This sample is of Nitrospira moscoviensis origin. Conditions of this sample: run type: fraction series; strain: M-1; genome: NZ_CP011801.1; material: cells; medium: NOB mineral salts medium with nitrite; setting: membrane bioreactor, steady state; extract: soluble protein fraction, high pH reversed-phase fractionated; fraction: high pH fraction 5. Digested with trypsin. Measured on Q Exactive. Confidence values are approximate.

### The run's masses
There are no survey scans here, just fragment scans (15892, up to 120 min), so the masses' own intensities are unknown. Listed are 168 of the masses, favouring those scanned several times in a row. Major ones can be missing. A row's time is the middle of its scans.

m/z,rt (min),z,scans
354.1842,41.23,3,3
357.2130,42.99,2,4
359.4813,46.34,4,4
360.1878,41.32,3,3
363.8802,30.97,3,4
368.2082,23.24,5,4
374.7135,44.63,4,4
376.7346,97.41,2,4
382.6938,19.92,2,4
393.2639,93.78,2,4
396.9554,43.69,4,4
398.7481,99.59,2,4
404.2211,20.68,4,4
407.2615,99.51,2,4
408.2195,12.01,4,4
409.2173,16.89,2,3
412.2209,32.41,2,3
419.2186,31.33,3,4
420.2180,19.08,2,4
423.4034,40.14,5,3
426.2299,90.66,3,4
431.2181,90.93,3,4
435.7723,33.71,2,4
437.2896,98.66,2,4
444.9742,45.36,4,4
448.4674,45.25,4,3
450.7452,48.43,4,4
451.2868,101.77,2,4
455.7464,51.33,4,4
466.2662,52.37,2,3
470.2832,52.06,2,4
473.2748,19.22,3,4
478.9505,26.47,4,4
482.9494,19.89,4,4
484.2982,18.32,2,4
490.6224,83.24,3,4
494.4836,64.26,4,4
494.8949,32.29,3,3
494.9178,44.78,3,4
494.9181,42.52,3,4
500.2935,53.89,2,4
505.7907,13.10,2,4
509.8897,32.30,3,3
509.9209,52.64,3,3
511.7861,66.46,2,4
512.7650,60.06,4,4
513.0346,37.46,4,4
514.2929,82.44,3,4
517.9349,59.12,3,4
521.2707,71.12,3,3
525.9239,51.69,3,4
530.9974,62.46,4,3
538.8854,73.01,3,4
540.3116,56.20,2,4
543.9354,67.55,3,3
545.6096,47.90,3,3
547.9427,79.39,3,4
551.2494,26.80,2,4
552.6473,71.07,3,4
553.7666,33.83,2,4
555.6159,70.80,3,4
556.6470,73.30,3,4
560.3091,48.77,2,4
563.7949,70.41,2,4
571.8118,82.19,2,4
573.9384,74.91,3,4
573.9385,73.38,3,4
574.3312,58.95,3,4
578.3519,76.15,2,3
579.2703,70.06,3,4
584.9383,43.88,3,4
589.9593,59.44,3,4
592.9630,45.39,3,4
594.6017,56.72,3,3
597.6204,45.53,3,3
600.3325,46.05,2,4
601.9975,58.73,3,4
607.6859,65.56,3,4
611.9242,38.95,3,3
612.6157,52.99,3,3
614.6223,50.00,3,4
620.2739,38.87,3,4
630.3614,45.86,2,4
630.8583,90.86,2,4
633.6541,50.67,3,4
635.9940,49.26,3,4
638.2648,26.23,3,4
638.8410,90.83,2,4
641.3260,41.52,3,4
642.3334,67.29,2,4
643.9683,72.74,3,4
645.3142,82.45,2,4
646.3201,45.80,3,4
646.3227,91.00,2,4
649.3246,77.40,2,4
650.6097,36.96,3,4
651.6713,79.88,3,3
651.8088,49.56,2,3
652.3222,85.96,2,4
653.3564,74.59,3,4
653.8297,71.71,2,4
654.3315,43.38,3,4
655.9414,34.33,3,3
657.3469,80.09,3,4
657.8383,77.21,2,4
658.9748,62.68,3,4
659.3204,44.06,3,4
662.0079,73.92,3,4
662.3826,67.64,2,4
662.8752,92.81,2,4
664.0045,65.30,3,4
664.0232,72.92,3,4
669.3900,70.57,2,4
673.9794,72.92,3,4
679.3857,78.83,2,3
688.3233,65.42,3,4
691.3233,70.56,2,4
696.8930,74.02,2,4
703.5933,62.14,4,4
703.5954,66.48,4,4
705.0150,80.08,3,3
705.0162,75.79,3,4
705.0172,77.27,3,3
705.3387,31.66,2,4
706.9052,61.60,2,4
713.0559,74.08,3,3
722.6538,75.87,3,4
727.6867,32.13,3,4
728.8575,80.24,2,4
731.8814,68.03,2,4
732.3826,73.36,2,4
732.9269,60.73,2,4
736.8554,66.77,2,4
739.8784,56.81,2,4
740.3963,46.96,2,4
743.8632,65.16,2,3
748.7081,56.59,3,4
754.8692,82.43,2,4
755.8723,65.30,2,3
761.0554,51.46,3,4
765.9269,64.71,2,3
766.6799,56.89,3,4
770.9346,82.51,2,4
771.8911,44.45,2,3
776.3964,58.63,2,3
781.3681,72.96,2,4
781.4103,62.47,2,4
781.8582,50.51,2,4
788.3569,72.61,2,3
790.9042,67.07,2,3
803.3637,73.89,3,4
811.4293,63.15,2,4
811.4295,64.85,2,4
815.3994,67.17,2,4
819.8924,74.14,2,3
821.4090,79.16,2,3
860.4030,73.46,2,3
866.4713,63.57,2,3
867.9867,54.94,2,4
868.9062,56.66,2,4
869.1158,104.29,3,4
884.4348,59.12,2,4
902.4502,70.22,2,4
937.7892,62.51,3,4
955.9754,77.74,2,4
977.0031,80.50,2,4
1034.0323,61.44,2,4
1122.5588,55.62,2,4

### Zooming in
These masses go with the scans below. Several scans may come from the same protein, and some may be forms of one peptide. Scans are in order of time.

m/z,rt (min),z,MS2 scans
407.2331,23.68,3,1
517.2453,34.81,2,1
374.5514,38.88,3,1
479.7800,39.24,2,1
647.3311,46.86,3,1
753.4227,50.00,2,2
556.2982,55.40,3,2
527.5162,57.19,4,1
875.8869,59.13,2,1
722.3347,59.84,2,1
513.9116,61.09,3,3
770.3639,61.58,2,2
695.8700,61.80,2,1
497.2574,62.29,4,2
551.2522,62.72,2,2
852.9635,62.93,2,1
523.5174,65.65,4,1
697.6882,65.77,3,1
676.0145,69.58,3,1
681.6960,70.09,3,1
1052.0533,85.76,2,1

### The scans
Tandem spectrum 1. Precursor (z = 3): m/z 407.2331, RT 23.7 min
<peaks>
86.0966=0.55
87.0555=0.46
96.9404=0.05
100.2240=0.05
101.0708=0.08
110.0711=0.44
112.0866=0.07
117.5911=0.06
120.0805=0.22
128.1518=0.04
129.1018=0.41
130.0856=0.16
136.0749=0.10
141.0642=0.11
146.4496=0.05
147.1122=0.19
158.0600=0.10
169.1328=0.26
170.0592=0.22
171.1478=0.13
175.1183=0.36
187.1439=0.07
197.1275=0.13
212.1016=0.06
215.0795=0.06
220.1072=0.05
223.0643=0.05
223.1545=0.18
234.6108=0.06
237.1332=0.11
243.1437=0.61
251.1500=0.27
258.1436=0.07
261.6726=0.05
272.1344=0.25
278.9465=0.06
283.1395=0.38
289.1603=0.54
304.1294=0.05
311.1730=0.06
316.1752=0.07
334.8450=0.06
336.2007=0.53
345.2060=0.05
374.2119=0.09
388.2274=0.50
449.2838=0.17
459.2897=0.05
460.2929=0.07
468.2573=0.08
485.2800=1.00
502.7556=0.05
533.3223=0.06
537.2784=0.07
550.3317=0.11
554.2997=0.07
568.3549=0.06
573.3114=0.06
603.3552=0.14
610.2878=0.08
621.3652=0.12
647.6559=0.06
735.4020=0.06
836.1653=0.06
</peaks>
Fragment matches:
- 485.2800: y4
- 243.1437: y4^2+
- 86.0966: L/I immonium
- 289.1603: y2
- 336.2007: b3
- 388.2274: y3
- 87.0555: N immonium
- 110.0711: H immonium
- 283.1395: internal-ANP
- 175.1183: y1
- 251.1500: internal-HI
- 169.1328: internal-PV-CO
- 272.1344: y2-NH3
- 223.1545: internal-HI-CO
- 449.2838: b4
- 603.3552: b6-H2O
- 171.1478: a2
- 197.1275: internal-PV
- 621.3652: b6
- 237.1332: internal-VH
- 550.3317: b5
- 374.2119: y10^3+
- 468.2573: y4-NH3
- 112.0866: R-NH3 immonium
- 212.1016: internal-NP
Putative peptide: VVHITANPVNR
ID confidence: high

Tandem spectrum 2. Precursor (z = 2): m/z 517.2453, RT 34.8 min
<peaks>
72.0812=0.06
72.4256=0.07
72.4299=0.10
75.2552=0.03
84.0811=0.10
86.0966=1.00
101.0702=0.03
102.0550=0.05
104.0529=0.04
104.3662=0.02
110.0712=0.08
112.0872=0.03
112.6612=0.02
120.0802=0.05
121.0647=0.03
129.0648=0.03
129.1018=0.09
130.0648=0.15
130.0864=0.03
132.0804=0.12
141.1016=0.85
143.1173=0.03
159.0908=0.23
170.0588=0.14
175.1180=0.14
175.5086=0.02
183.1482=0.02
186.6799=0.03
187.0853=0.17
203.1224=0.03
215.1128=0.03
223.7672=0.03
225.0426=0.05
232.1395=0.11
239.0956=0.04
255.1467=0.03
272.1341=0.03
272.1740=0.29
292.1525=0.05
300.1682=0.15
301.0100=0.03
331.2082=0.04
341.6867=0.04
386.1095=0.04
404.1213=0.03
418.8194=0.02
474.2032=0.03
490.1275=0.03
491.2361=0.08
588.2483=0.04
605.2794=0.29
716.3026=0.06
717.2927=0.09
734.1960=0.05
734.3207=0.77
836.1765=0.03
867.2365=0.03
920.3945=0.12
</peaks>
Fragment matches:
- 86.0966: L/I immonium
- 734.3207: y6
- 605.2794: y5
- 272.1740: a2
- 159.0908: W immonium
- 300.1682: b2
- 175.1180: y1
- 920.3945: y7
- 232.1395: y2
- 717.2927: y6-NH3
- 491.2361: y4
- 716.3026: y6-H2O
- 72.0812: V immonium
- 102.0550: E immonium
- 331.2082: y3
- 386.1095: internal-ENC(cam)-H2O
- 588.2483: y5-NH3
- 404.1213: internal-ENC(cam)
- 215.1128: y2-NH3
- 112.0872: R-NH3 immonium
Putative peptide: LWENC(cam)VGR
ID confidence: high

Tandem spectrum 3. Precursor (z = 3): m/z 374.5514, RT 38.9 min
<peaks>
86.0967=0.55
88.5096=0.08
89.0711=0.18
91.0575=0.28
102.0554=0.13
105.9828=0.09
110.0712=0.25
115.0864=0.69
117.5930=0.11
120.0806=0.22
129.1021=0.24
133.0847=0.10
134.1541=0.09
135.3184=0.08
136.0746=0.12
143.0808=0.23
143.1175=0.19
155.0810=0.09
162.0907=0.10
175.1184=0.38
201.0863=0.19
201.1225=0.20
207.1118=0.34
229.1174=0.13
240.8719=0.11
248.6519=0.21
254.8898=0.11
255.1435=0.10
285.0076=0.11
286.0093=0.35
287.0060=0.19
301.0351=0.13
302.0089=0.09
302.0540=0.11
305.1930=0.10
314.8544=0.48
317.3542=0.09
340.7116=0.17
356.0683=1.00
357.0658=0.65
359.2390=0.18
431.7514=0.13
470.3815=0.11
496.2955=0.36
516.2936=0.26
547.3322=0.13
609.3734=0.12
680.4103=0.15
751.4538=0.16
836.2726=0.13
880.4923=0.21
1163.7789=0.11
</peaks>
Fragment matches:
- 115.0864: a2
- 86.0967: L/I immonium
- 175.1184: y1
- 496.2955: y4
- 110.0712: H immonium
- 143.0808: b2
- 248.6519: y4^2+
- 880.4923: y8
- 359.2390: y3
- 340.7116: y6^2+
- 751.4538: y7
- 680.4103: y6
- 102.0554: E immonium
- 609.3734: y5
- 305.1930: y5^2+
Putative peptide: AAVEAALHAIR
ID confidence: high

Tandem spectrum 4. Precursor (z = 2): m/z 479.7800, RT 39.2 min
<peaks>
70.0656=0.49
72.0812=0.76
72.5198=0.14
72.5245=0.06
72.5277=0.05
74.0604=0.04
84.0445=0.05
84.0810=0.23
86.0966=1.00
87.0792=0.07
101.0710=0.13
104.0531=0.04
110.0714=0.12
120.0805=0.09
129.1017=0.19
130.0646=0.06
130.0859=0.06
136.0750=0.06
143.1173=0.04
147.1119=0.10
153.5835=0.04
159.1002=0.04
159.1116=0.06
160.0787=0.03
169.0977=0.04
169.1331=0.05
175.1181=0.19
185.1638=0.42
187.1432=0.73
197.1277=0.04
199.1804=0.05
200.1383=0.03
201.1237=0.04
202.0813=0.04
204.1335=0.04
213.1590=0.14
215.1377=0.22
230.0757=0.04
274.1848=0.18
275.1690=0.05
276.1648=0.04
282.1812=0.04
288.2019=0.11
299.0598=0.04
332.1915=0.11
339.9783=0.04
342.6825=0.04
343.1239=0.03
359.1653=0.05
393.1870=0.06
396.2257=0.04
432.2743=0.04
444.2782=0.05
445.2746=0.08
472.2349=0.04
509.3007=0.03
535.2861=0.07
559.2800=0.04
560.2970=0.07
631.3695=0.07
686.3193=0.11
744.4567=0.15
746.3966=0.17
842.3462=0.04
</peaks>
Fragment matches:
- 86.0966: L/I immonium
- 72.0812: V immonium
- 185.1638: a2
- 84.0810: K-NH3 immonium
- 129.1017: y1-H2O
- 746.3966: y8
- 213.1590: b2
- 332.1915: y4
- 147.1119: y1
- 445.2746: y5
- 560.2970: y6
- 130.0859: y1-NH3
- 275.1690: y3
- 204.1335: y2
- 282.1812: b3-H2O
Putative peptide: VLSVDLGAGK
ID confidence: high

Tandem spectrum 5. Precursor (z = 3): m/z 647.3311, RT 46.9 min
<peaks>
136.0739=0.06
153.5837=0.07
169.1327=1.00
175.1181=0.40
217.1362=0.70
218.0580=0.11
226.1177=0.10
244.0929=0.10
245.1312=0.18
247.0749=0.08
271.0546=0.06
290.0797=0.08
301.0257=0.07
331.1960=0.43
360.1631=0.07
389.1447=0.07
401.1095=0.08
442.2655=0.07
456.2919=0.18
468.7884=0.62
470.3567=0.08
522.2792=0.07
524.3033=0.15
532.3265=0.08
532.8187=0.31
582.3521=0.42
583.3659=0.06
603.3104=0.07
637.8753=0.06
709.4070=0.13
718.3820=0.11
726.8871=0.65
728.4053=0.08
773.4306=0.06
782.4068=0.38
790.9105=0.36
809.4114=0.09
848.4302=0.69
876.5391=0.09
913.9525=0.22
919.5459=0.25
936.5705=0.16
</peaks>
Fragment matches:
- 217.1362: a2
- 848.4302: y15^2+
- 726.8871: y13^2+
- 468.7884: y9^2+
- 582.3521: y11^2+
- 175.1181: y1
- 782.4068: y14-NH3^2+
- 790.9105: y14^2+
- 532.8187: y10^2+
- 919.5459: y9-NH3
- 913.9525: y16^2+
- 456.2919: y4
- 245.1312: b2
- 936.5705: y9
- 524.3033: y10-NH3^2+
- 709.4070: y7-NH3
- 718.3820: y13-NH3^2+
- 244.0929: internal-DQ
- 226.1177: internal-QP
- 247.0749: internal-MD
- 290.0797: internal-C(cam)E
- 389.1447: internal-C(cam)EV
Putative peptide: LMDQC(cam)EVQPIGGRPAIR
ID confidence: high

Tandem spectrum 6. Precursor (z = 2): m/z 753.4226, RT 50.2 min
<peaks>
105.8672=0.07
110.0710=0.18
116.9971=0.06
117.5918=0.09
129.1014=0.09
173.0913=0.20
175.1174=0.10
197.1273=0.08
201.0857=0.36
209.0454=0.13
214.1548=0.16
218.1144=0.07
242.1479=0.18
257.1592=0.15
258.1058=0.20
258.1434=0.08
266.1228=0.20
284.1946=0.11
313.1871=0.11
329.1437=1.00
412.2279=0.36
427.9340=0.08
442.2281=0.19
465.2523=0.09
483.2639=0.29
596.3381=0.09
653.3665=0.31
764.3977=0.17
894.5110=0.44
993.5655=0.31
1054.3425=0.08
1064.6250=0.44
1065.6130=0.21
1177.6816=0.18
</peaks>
Fragment matches:
- 329.1437: b3
- 1064.6250: y10
- 894.5110: y8
- 412.2279: y3
- 201.0857: b2
- 993.5655: y9
- 653.3665: y6
- 483.2639: y4
- 266.1228: internal-HQ
- 173.0913: a2
- 258.1058: internal-EQ
- 442.2281: b4
- 242.1479: internal-QI
- 110.0710: H immonium
- 764.3977: y7-NH3
- 214.1548: internal-QI-CO
- 257.1592: y2-H2O
- 313.1871: internal-QIA
- 284.1946: internal-IAV
- 465.2523: y4-H2O
- 129.1014: y1-H2O
- 258.1434: y2-NH3
Putative peptide: AEQIAVLQGLAHQK
ID confidence: high

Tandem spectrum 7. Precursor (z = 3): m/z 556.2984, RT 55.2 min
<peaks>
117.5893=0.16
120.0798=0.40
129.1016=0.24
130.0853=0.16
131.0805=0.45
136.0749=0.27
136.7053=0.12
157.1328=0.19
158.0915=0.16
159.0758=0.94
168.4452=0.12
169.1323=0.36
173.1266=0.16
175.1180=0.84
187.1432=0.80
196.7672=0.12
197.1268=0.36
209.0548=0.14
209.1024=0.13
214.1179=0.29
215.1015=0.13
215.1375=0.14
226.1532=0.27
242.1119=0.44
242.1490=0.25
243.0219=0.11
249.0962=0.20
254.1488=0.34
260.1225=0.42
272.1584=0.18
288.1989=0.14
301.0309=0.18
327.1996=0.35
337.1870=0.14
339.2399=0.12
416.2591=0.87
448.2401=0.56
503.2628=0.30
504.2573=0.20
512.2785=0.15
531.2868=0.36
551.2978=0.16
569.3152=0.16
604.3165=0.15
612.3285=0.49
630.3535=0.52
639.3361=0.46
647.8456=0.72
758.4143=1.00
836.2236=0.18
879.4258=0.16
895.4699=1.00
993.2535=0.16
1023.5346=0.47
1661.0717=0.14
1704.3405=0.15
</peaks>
Fragment matches:
- 895.4699: y7
- 758.4143: y6
- 159.0758: b2
- 416.2591: y3
- 175.1180: y1
- 187.1432: internal-TI-CO
- 647.8456: y11^2+
- 448.2401: y7^2+
- 630.3535: y5
- 612.3285: y10^2+
- 1023.5346: y8
- 639.3361: y11-NH3^2+
- 131.0805: a2
- 242.1119: b3-H2O
- 260.1225: b3
- 197.1268: internal-TI-H2O
- 254.1488: internal-GTI-H2O
- 503.2628: y8-H2O^2+
- 242.1490: internal-LQ
- 272.1584: internal-GTI
- 158.0915: y1-NH3
- 512.2785: y8^2+
- 288.1989: y2
- 215.1375: internal-TI
- 215.1015: internal-VD
Putative peptide: TGTIASLQHQVDQLR
ID confidence: high

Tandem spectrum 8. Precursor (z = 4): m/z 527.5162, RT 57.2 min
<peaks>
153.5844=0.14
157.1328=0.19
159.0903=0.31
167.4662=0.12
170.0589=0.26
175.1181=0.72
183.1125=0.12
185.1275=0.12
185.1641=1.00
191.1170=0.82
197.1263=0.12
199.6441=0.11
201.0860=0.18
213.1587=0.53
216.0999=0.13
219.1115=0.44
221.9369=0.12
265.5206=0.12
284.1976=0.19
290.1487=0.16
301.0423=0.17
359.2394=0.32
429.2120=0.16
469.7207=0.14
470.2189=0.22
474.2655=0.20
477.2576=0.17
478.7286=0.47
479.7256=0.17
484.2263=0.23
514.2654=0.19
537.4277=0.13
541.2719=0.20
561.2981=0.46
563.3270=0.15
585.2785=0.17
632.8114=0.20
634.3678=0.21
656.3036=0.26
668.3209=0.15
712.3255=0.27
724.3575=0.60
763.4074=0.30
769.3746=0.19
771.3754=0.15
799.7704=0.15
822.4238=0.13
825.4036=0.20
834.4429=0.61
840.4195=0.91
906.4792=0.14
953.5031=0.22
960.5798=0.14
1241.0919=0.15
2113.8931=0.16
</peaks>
Fragment matches:
- 175.1181: y1
- 724.3575: y6
- 478.7286: b8^2+
- 561.2981: y5
- 359.2394: y3
- 470.2189: b8-NH3^2+
- 474.2655: y4
- 632.8114: b11-H2O^2+
- 825.4036: y7
- 585.2785: b10^2+
- 668.3209: y12-H2O^2+
- 469.7207: b8-H2O^2+
Putative peptide: KM(ox)IDHLSDVNLTYSDLAR
ID confidence: fairly high

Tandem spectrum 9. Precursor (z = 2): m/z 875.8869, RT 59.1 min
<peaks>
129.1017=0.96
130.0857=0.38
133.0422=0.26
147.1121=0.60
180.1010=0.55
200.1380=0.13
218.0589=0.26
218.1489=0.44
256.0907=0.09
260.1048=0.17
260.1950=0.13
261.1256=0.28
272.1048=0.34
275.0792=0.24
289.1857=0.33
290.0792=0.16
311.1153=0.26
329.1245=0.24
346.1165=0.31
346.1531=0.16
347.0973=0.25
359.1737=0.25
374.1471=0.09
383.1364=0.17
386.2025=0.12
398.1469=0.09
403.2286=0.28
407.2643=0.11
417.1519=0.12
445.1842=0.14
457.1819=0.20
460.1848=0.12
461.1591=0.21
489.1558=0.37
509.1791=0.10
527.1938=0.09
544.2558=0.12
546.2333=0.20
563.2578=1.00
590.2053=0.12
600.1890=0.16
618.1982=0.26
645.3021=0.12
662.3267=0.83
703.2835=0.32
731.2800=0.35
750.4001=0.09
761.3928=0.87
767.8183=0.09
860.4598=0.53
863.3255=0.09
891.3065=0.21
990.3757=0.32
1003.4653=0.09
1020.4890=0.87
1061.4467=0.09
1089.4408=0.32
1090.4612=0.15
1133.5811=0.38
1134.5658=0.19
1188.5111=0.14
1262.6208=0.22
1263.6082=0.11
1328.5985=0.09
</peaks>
Fragment matches:
- 563.2578: y5
- 129.1017: y1-H2O
- 761.3928: y7
- 1020.4890: y9
- 662.3267: y6
- 147.1121: y1
- 860.4598: y8
- 218.1489: y2
- 130.0857: y1-NH3
- 1133.5811: y10
- 489.1558: b4
- 731.2800: b6
- 272.1048: b2
- 289.1857: y3
- 703.2835: a6
- 990.3757: b8
- 1089.4408: b9
- 346.1165: internal-C(cam)NA
- 403.2286: y4
- 311.1153: b3-H2O
- 133.0422: C(cam) immonium
- 618.1982: b5
- 218.0589: internal-GC(cam)
- 347.0973: internal-GC(cam)E
- 359.1737: internal-C(cam)VV
- 329.1245: b3
- 275.0792: internal-C(cam)N
- 1262.6208: y11
- 461.1591: a4
- 891.3065: b7
- 546.2333: y5-NH3
- 260.1048: internal-C(cam)V
- 290.0792: internal-C(cam)E
- 346.1531: internal-KGC(cam)
- 600.1890: b5-H2O
- 445.1842: internal-VC(cam)NA
- 1188.5111: b10
- 200.1380: y2-H2O
- 590.2053: a5
- 386.2025: y4-NH3
- 460.1848: internal-GC(cam)EL
- 645.3021: y6-NH3
- 417.1519: internal-C(cam)NAA
- 1061.4467: a9
- 1003.4653: y9-NH3
- 374.1471: internal-VC(cam)N
Putative peptide: C(pyrocam)KGC(cam)ELC(cam)VVVC(cam)NAAK
ID confidence: medium

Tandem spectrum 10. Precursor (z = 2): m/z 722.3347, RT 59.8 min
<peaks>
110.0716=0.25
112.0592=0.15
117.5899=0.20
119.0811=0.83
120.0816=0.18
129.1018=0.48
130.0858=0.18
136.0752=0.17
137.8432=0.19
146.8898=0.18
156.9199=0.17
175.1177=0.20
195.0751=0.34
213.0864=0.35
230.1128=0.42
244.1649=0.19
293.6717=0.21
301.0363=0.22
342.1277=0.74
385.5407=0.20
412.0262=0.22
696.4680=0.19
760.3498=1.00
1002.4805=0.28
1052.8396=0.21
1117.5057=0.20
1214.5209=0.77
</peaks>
Fragment matches:
- 760.3498: y6
- 342.1277: internal-PDE
- 230.1128: b2
- 213.0864: b2-NH3
- 1002.4805: y8
- 175.1177: y1
- 1117.5057: y9
Putative peptide: TQPDELPGMWNR
ID confidence: fairly high

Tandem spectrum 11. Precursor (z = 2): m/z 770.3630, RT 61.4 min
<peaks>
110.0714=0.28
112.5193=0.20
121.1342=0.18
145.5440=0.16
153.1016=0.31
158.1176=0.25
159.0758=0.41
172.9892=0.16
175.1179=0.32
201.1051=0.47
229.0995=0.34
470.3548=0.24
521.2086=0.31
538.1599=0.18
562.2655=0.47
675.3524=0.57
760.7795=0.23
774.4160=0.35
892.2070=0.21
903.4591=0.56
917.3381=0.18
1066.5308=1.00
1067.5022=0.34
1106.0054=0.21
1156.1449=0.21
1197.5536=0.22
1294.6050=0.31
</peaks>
Fragment matches:
- 1066.5308: y8
- 675.3524: y5
- 903.4591: y7
- 201.1051: internal-PM-CO
- 562.2655: y4
- 159.0758: b2
- 774.4160: y6
- 229.0995: internal-PM
- 175.1179: y1
- 1294.6050: y10
- 110.0714: H immonium
- 1197.5536: y9
Putative peptide: TGSPMYEVLSHYR
ID confidence: high

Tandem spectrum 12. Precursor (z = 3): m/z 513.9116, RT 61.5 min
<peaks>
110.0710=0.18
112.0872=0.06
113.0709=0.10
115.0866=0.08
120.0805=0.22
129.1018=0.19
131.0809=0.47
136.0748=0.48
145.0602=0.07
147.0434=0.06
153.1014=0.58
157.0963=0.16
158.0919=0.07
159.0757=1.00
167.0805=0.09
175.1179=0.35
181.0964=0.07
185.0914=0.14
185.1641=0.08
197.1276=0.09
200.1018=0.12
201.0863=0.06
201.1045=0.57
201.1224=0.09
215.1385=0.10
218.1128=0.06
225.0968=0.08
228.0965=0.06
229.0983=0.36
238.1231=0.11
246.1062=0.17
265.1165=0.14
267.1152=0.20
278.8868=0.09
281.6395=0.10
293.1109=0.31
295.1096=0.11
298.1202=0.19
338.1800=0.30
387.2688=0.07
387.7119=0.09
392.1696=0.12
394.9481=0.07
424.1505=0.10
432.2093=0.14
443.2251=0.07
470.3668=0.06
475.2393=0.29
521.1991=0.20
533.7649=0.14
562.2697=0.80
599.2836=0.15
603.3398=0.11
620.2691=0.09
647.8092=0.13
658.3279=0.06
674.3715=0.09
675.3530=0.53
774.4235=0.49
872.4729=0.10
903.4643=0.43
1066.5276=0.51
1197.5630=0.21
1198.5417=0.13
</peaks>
The same neutral mass as scan 11, at another charge and at about the same time. Shared peaks include that scan's b2, y1, y4, y5, y6, y7, y8 and y9.
Fragment matches:
- 159.0757: b2
- 562.2697: y4
- 201.1045: internal-PM-CO
- 675.3530: y5
- 1066.5276: y8
- 774.4235: y6
- 136.0748: Y immonium
- 131.0809: a2
- 903.4643: y7
- 229.0983: internal-PM
- 175.1179: y1
- 293.1109: internal-YE
- 338.1800: y2
- 475.2393: y3
- 1197.5630: y9
- 267.1152: internal-MY-CO
- 521.1991: internal-PMYE
- 110.0710: H immonium
- 246.1062: b3
- 157.0963: internal-SP-CO
- 599.2836: y9^2+
- 265.1165: internal-YE-CO
- 533.7649: y8^2+
- 432.2093: y10^3+
- 185.0914: internal-SP
- 647.8092: y10^2+
- 295.1096: internal-MY
- 238.1231: y3^2+
- 281.6395: y4^2+
- 424.1505: internal-MYE
- 620.2691: internal-PMYEV
- 201.1224: internal-LS
- 167.0805: internal-SP-H2O
- 387.7119: y6^2+
- 225.0968: internal-SH
- 145.0602: internal-GS
- 443.2251: y7-H2O^2+
- 158.0919: y1-NH3
- 658.3279: y5-NH3
- 228.0965: b3-H2O
- 112.0872: R-NH3 immonium
- 218.1128: a3
Putative peptide: TGSPMYEVLSHYR
ID confidence: high

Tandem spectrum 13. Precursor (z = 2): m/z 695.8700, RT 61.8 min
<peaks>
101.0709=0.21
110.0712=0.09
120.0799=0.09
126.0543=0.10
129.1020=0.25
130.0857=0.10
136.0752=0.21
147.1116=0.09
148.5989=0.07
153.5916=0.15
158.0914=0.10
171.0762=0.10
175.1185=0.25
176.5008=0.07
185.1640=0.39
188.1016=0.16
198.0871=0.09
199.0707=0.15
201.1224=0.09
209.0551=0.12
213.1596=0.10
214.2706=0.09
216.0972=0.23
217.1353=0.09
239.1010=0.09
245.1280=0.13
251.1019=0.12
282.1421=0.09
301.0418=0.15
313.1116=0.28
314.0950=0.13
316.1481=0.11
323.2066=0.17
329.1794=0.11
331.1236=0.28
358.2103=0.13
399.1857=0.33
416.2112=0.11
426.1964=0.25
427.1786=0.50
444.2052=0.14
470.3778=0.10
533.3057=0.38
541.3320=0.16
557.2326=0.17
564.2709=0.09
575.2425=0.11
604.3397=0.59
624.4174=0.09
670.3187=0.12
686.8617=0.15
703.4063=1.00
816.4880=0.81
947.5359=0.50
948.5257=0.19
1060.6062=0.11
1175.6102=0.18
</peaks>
Fragment matches:
- 703.4063: y7
- 816.4880: y8
- 604.3397: y6
- 427.1786: b4-NH3
- 947.5359: y9
- 185.1640: internal-IV-CO
- 533.3057: y5
- 331.1236: b3
- 313.1116: b3-H2O
- 175.1185: y1
- 426.1964: b4-H2O
- 216.0972: b2
- 101.0709: a1
- 557.2326: b5-H2O
- 188.1016: a2
- 199.0707: b2-NH3
- 686.8617: precursor-H2O^2+
- 444.2052: b4
- 314.0950: b3-NH3
- 358.2103: y3-NH3
- 670.3187: b6-H2O
- 1060.6062: y10
- 316.1481: internal-SDL
- 416.2112: a4
- 575.2425: b5
- 329.1794: internal-VAGT
- 158.0914: y1-NH3
- 213.1596: internal-IV
- 198.0871: b2-H2O
- 201.1224: internal-TV
Putative peptide: QSDLMIVAGTVTR
ID confidence: high

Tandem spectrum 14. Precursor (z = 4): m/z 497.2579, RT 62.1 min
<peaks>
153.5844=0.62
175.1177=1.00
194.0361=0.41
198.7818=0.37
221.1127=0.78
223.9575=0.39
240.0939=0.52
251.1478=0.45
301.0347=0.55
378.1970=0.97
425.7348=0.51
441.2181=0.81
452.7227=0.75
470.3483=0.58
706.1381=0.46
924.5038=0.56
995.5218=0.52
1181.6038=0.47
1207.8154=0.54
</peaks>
Fragment matches:
- 175.1177: y1
- 378.1970: y9^3+
- 441.2181: y3
- 221.1127: y3^2+
- 240.0939: b2-NH3
- 995.5218: y8
- 251.1478: internal-LH
Putative peptide: QQNQELLHALEQLHER
ID confidence: fairly high

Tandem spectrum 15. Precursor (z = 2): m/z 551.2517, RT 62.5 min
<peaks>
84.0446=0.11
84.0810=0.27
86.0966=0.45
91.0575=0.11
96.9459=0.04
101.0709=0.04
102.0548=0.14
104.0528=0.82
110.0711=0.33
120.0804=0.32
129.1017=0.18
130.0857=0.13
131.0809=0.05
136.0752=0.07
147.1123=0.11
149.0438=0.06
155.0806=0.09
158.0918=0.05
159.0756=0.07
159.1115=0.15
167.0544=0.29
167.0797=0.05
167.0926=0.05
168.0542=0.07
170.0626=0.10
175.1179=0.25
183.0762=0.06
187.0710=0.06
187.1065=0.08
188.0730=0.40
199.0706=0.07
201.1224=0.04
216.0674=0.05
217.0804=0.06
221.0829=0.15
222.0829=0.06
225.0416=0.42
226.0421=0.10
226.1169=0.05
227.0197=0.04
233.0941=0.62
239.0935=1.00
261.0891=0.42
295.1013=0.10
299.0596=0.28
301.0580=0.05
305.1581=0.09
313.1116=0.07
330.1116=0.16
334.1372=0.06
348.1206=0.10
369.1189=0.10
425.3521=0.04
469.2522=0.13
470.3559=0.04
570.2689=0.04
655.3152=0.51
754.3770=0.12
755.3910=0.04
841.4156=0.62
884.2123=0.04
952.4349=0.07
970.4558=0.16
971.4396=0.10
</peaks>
Fragment matches:
- 104.0528: M immonium
- 841.4156: y7
- 233.0941: a2
- 655.3152: y5
- 261.0891: b2
- 120.0804: F immonium
- 175.1179: y1
- 330.1116: b3-H2O
- 970.4558: y8
- 159.1115: internal-SV-CO
- 102.0548: E immonium
- 469.2522: y3
- 754.3770: y6
- 84.0446: E-H2O immonium
- 348.1206: b3
- 305.1581: y2-NH3
- 187.1065: internal-SV
- 159.0756: internal-GE-CO
- 199.0706: internal-ES-H2O
- 334.1372: internal-GEF
- 217.0804: internal-ES
- 187.0710: internal-GE
- 158.0918: y1-NH3
Putative peptide: MESVGEFFR
ID confidence: high

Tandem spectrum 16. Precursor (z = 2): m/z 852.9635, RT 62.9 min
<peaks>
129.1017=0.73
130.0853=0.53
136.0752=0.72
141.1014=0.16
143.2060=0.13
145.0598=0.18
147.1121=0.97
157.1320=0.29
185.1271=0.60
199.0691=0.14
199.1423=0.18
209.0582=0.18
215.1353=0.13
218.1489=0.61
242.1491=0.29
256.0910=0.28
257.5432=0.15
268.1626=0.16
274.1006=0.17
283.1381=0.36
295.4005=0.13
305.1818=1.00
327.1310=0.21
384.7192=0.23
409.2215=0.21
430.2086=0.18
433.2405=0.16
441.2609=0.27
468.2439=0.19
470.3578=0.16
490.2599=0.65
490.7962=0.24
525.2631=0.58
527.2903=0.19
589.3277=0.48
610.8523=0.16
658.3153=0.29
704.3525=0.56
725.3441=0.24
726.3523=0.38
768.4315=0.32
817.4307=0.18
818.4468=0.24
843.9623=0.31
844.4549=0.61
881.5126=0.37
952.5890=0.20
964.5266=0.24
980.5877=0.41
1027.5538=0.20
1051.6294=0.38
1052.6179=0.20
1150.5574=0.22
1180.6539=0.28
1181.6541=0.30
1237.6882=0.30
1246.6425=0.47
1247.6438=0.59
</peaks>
Fragment matches:
- 305.1818: y3
- 147.1121: y1
- 129.1017: y1-H2O
- 136.0752: Y immonium
- 844.4549: precursor-NH3^2+
- 218.1489: y2
- 525.2631: y5
- 130.0853: y1-NH3
- 980.5877: b8
- 1051.6294: b9
- 881.5126: b7
- 768.4315: b6
- 843.9623: precursor-H2O^2+
- 1181.6541: b10 isotope
- 1237.6882: b11
- 1180.6539: b10
- 441.2609: b7^2+
- 490.7962: b8^2+
- 725.3441: y7
- 952.5890: a8
- 468.2439: y4
- 527.2903: b4
Putative peptide: QREILQLVAEGYSAK
ID confidence: high
Looks chimeric with: LAGSEPANFLDVGGGATK [z=2] - b2 185.1271, b3 242.1491, y5 433.2405, y6 490.2599, y7 589.3277, y8 704.3525, y13 1246.6425

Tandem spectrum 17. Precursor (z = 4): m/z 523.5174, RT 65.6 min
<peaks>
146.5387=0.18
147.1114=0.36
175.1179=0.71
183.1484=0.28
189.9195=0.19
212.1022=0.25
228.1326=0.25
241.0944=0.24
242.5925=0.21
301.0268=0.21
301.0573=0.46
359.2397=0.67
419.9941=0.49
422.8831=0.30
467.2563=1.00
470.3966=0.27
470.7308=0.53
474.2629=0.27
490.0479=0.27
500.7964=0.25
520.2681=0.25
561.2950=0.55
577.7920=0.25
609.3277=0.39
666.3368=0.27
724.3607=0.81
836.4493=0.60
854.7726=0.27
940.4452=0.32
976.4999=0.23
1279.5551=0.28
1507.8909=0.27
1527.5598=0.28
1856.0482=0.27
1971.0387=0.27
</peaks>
Against scan 8, the neutral mass is about 16.00 Da lighter. Recurring here: that scan's y1, y3, y4, y5 and y6. Shifted by that mass, divided by the ion's charge: that scan's b8^2+ to 470.7308.
Fragment matches:
- 724.3607: y6
- 175.1179: y1
- 359.2397: y3
- 561.2950: y5
- 470.7308: b8^2+
- 940.4452: b8
- 422.8831: b11^3+
- 474.2629: y4
- 520.2681: b9^2+
Putative peptide: KMIDHLSDVNLTYSDLAR
ID confidence: fairly high

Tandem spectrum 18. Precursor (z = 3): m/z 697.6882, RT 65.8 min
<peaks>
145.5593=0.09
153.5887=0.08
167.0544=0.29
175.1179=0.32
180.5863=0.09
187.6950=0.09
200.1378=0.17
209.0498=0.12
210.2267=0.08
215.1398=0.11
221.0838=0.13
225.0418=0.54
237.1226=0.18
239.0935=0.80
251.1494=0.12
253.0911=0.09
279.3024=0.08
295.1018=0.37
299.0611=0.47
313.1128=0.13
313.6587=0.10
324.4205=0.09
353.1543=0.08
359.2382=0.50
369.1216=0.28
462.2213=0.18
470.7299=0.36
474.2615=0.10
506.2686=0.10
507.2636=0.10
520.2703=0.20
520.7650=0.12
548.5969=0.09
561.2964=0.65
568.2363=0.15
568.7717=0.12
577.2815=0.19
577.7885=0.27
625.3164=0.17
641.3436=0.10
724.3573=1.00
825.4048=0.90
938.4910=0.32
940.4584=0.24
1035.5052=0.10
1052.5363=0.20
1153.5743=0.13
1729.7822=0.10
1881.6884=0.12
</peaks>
Same neutral mass as scan 17, in a different charge state and at about the same time. The peaks in common include that scan's b8, b8^2+, b9^2+, y1, y3, y4, y5 and y6.
Fragment matches:
- 724.3573: y6
- 825.4048: y7
- 561.2964: y5
- 359.2382: y3
- 470.7299: b8^2+
- 938.4910: y8
- 175.1179: y1
- 577.7885: b10^2+ isotope
- 940.4584: b8
- 1052.5363: y9
- 520.2703: b9^2+
- 577.2815: b10^2+
- 462.2213: b8-NH3^2+
- 625.3164: b5
- 1153.5743: b10
- 568.7717: b10-NH3^2+
- 251.1494: internal-HL
- 215.1398: internal-LT
- 474.2615: y4
- 1035.5052: y9-NH3
- 253.0911: internal-DH
Putative peptide: KMIDHLSDVNLTYSDLAR
ID confidence: high

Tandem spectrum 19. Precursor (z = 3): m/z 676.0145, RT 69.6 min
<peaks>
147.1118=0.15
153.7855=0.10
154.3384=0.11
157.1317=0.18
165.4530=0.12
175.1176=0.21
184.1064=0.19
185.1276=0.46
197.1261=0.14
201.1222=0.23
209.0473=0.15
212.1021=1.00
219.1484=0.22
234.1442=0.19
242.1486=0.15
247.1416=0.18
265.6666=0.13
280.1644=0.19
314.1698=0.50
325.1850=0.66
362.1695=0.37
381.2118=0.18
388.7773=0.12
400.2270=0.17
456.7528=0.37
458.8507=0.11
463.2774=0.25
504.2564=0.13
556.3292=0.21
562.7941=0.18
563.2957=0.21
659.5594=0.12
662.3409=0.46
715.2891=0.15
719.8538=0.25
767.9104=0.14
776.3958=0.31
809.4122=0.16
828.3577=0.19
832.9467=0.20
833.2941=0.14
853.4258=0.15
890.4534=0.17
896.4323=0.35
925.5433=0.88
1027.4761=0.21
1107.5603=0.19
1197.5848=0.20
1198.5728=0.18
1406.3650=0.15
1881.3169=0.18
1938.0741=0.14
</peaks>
Fragment matches:
- 662.3409: y12^2+
- 362.1695: b3
- 456.7528: y8^2+
- 776.3958: y14^2+
- 719.8538: y13^2+
- 219.1484: a2
- 175.1176: y1
- 556.3292: y5
- 563.2957: y10^2+ isotope
- 832.9467: y15^2+
- 1107.5603: y10-NH3
- 562.7941: y10^2+
- 247.1416: b2
- 890.4534: y16^2+
- 400.2270: y4
- 853.4258: b15-H2O^2+
Putative peptide: VFDILDAQPDIQDRPGAR
ID confidence: high

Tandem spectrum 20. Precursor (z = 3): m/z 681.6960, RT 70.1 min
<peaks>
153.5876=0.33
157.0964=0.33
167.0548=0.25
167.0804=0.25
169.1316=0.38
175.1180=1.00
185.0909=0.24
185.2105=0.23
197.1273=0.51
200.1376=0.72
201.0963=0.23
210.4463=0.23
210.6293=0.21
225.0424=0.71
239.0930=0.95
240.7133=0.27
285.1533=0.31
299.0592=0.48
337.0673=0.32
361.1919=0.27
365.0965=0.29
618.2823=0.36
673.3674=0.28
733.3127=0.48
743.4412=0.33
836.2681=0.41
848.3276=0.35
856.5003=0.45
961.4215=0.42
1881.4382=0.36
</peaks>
Fragment matches:
- 175.1180: y1
- 733.3127: y6
- 856.5003: b9
- 961.4215: y8
- 618.2823: y5
- 848.3276: y7
Putative peptide: IAAHGPPLVLIIDDQEADR
ID confidence: fairly high

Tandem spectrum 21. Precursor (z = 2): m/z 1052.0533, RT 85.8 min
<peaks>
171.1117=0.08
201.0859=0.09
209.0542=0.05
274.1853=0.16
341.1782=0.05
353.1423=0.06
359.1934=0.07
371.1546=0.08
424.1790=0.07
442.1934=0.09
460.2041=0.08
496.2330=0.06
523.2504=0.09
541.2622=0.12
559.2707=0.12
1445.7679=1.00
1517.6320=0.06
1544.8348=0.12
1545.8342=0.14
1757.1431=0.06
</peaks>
Fragment matches:
- 1445.7679: y13
- 274.1853: y2
- 1545.8342: y14 isotope
- 541.2622: b6-H2O
- 1544.8348: y14
- 559.2707: b6
- 201.0859: b2
- 442.1934: b5-H2O
- 171.1117: internal-AV
- 371.1546: b4-H2O
- 460.2041: b5
- 359.1934: internal-STAV
Putative peptide: AESTAVVPATGLQQYLAEVR
ID confidence: fairly high

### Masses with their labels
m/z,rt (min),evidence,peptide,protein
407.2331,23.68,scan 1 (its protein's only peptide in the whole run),VVHITANPVNR,acrB (rests on one peptide)
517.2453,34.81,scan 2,LWENC(cam)VGR,Metal-dependent carboxypeptidase (A0A0K2G9S9)
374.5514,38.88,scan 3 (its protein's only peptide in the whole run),AAVEAALHAIR,fadB (rests on one peptide)
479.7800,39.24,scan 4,VLSVDLGAGK,rplX
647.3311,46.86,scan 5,LMDQC(cam)EVQPIGGRPAIR,histidine kinase (A0A0K2GDR0)
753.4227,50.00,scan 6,AEQIAVLQGLAHQK,Metal-dependent carboxypeptidase (A0A0K2G9S9)
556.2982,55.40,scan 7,TGTIASLQHQVDQLR,Putative Murein lipoprotein (Modular protein) (A0A0K2GBY7)
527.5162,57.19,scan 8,KM(ox)IDHLSDVNLTYSDLAR,UDP-N-acetylglucosamine 2-epimerase (A0A0K2GG94)
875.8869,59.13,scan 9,C(pyrocam)KGC(cam)ELC(cam)VVVC(cam)NAAK (uncertain),"porE, if the peptide is right"
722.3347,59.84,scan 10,TQPDELPGMWNR,Metal-dependent carboxypeptidase (A0A0K2G9S9)
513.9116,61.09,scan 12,TGSPMYEVLSHYR,UDP-N-acetylglucosamine 2-epimerase (A0A0K2GG94)
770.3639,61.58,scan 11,TGSPMYEVLSHYR,UDP-N-acetylglucosamine 2-epimerase (A0A0K2GG94)
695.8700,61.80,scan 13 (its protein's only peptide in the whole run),QSDLMIVAGTVTR,nuoB (rests on one peptide)
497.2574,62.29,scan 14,QQNQELLHALEQLHER,histidine kinase (A0A0K2GDR0)
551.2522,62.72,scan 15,MESVGEFFR,Cytoskeleton protein RodZ-like C-terminal domain-containing protein (A0A0K2GGV8)
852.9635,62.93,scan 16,QREILQLVAEGYSAK,"Response regulator, LuxR family (A0A0K2GIJ7)"
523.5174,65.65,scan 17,KMIDHLSDVNLTYSDLAR,UDP-N-acetylglucosamine 2-epimerase (A0A0K2GG94)
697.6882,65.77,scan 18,KMIDHLSDVNLTYSDLAR,UDP-N-acetylglucosamine 2-epimerase (A0A0K2GG94)
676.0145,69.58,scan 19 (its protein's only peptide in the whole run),VFDILDAQPDIQDRPGAR,msbA (rests on one peptide)
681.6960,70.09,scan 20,IAAHGPPLVLIIDDQEADR,histidine kinase (A0A0K2GDR0)
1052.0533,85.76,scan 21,AESTAVVPATGLQQYLAEVR,rpoH

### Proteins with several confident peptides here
- Scans 2, 6 and 10: 3 peptides of Metal-dependent carboxypeptidase (NITMOv2_0918, A0A0K2G9S9). These scans cover residues 44-57, 309-316 and 384-395 of its 510 residues.
- Scans 5, 14 and 20: 3 peptides of histidine kinase (NITMOv2_2683, A0A0K2GDR0). These scans cover residues 116-132, 170-185 and 592-610 of its 723 residues.
- Scans 8, 11, 12, 17 and 18: 2 peptides of UDP-N-acetylglucosamine 2-epimerase (NITMOv2_3487, A0A0K2GG94). These scans cover residues 136-153 and 169-181 of its 376 residues.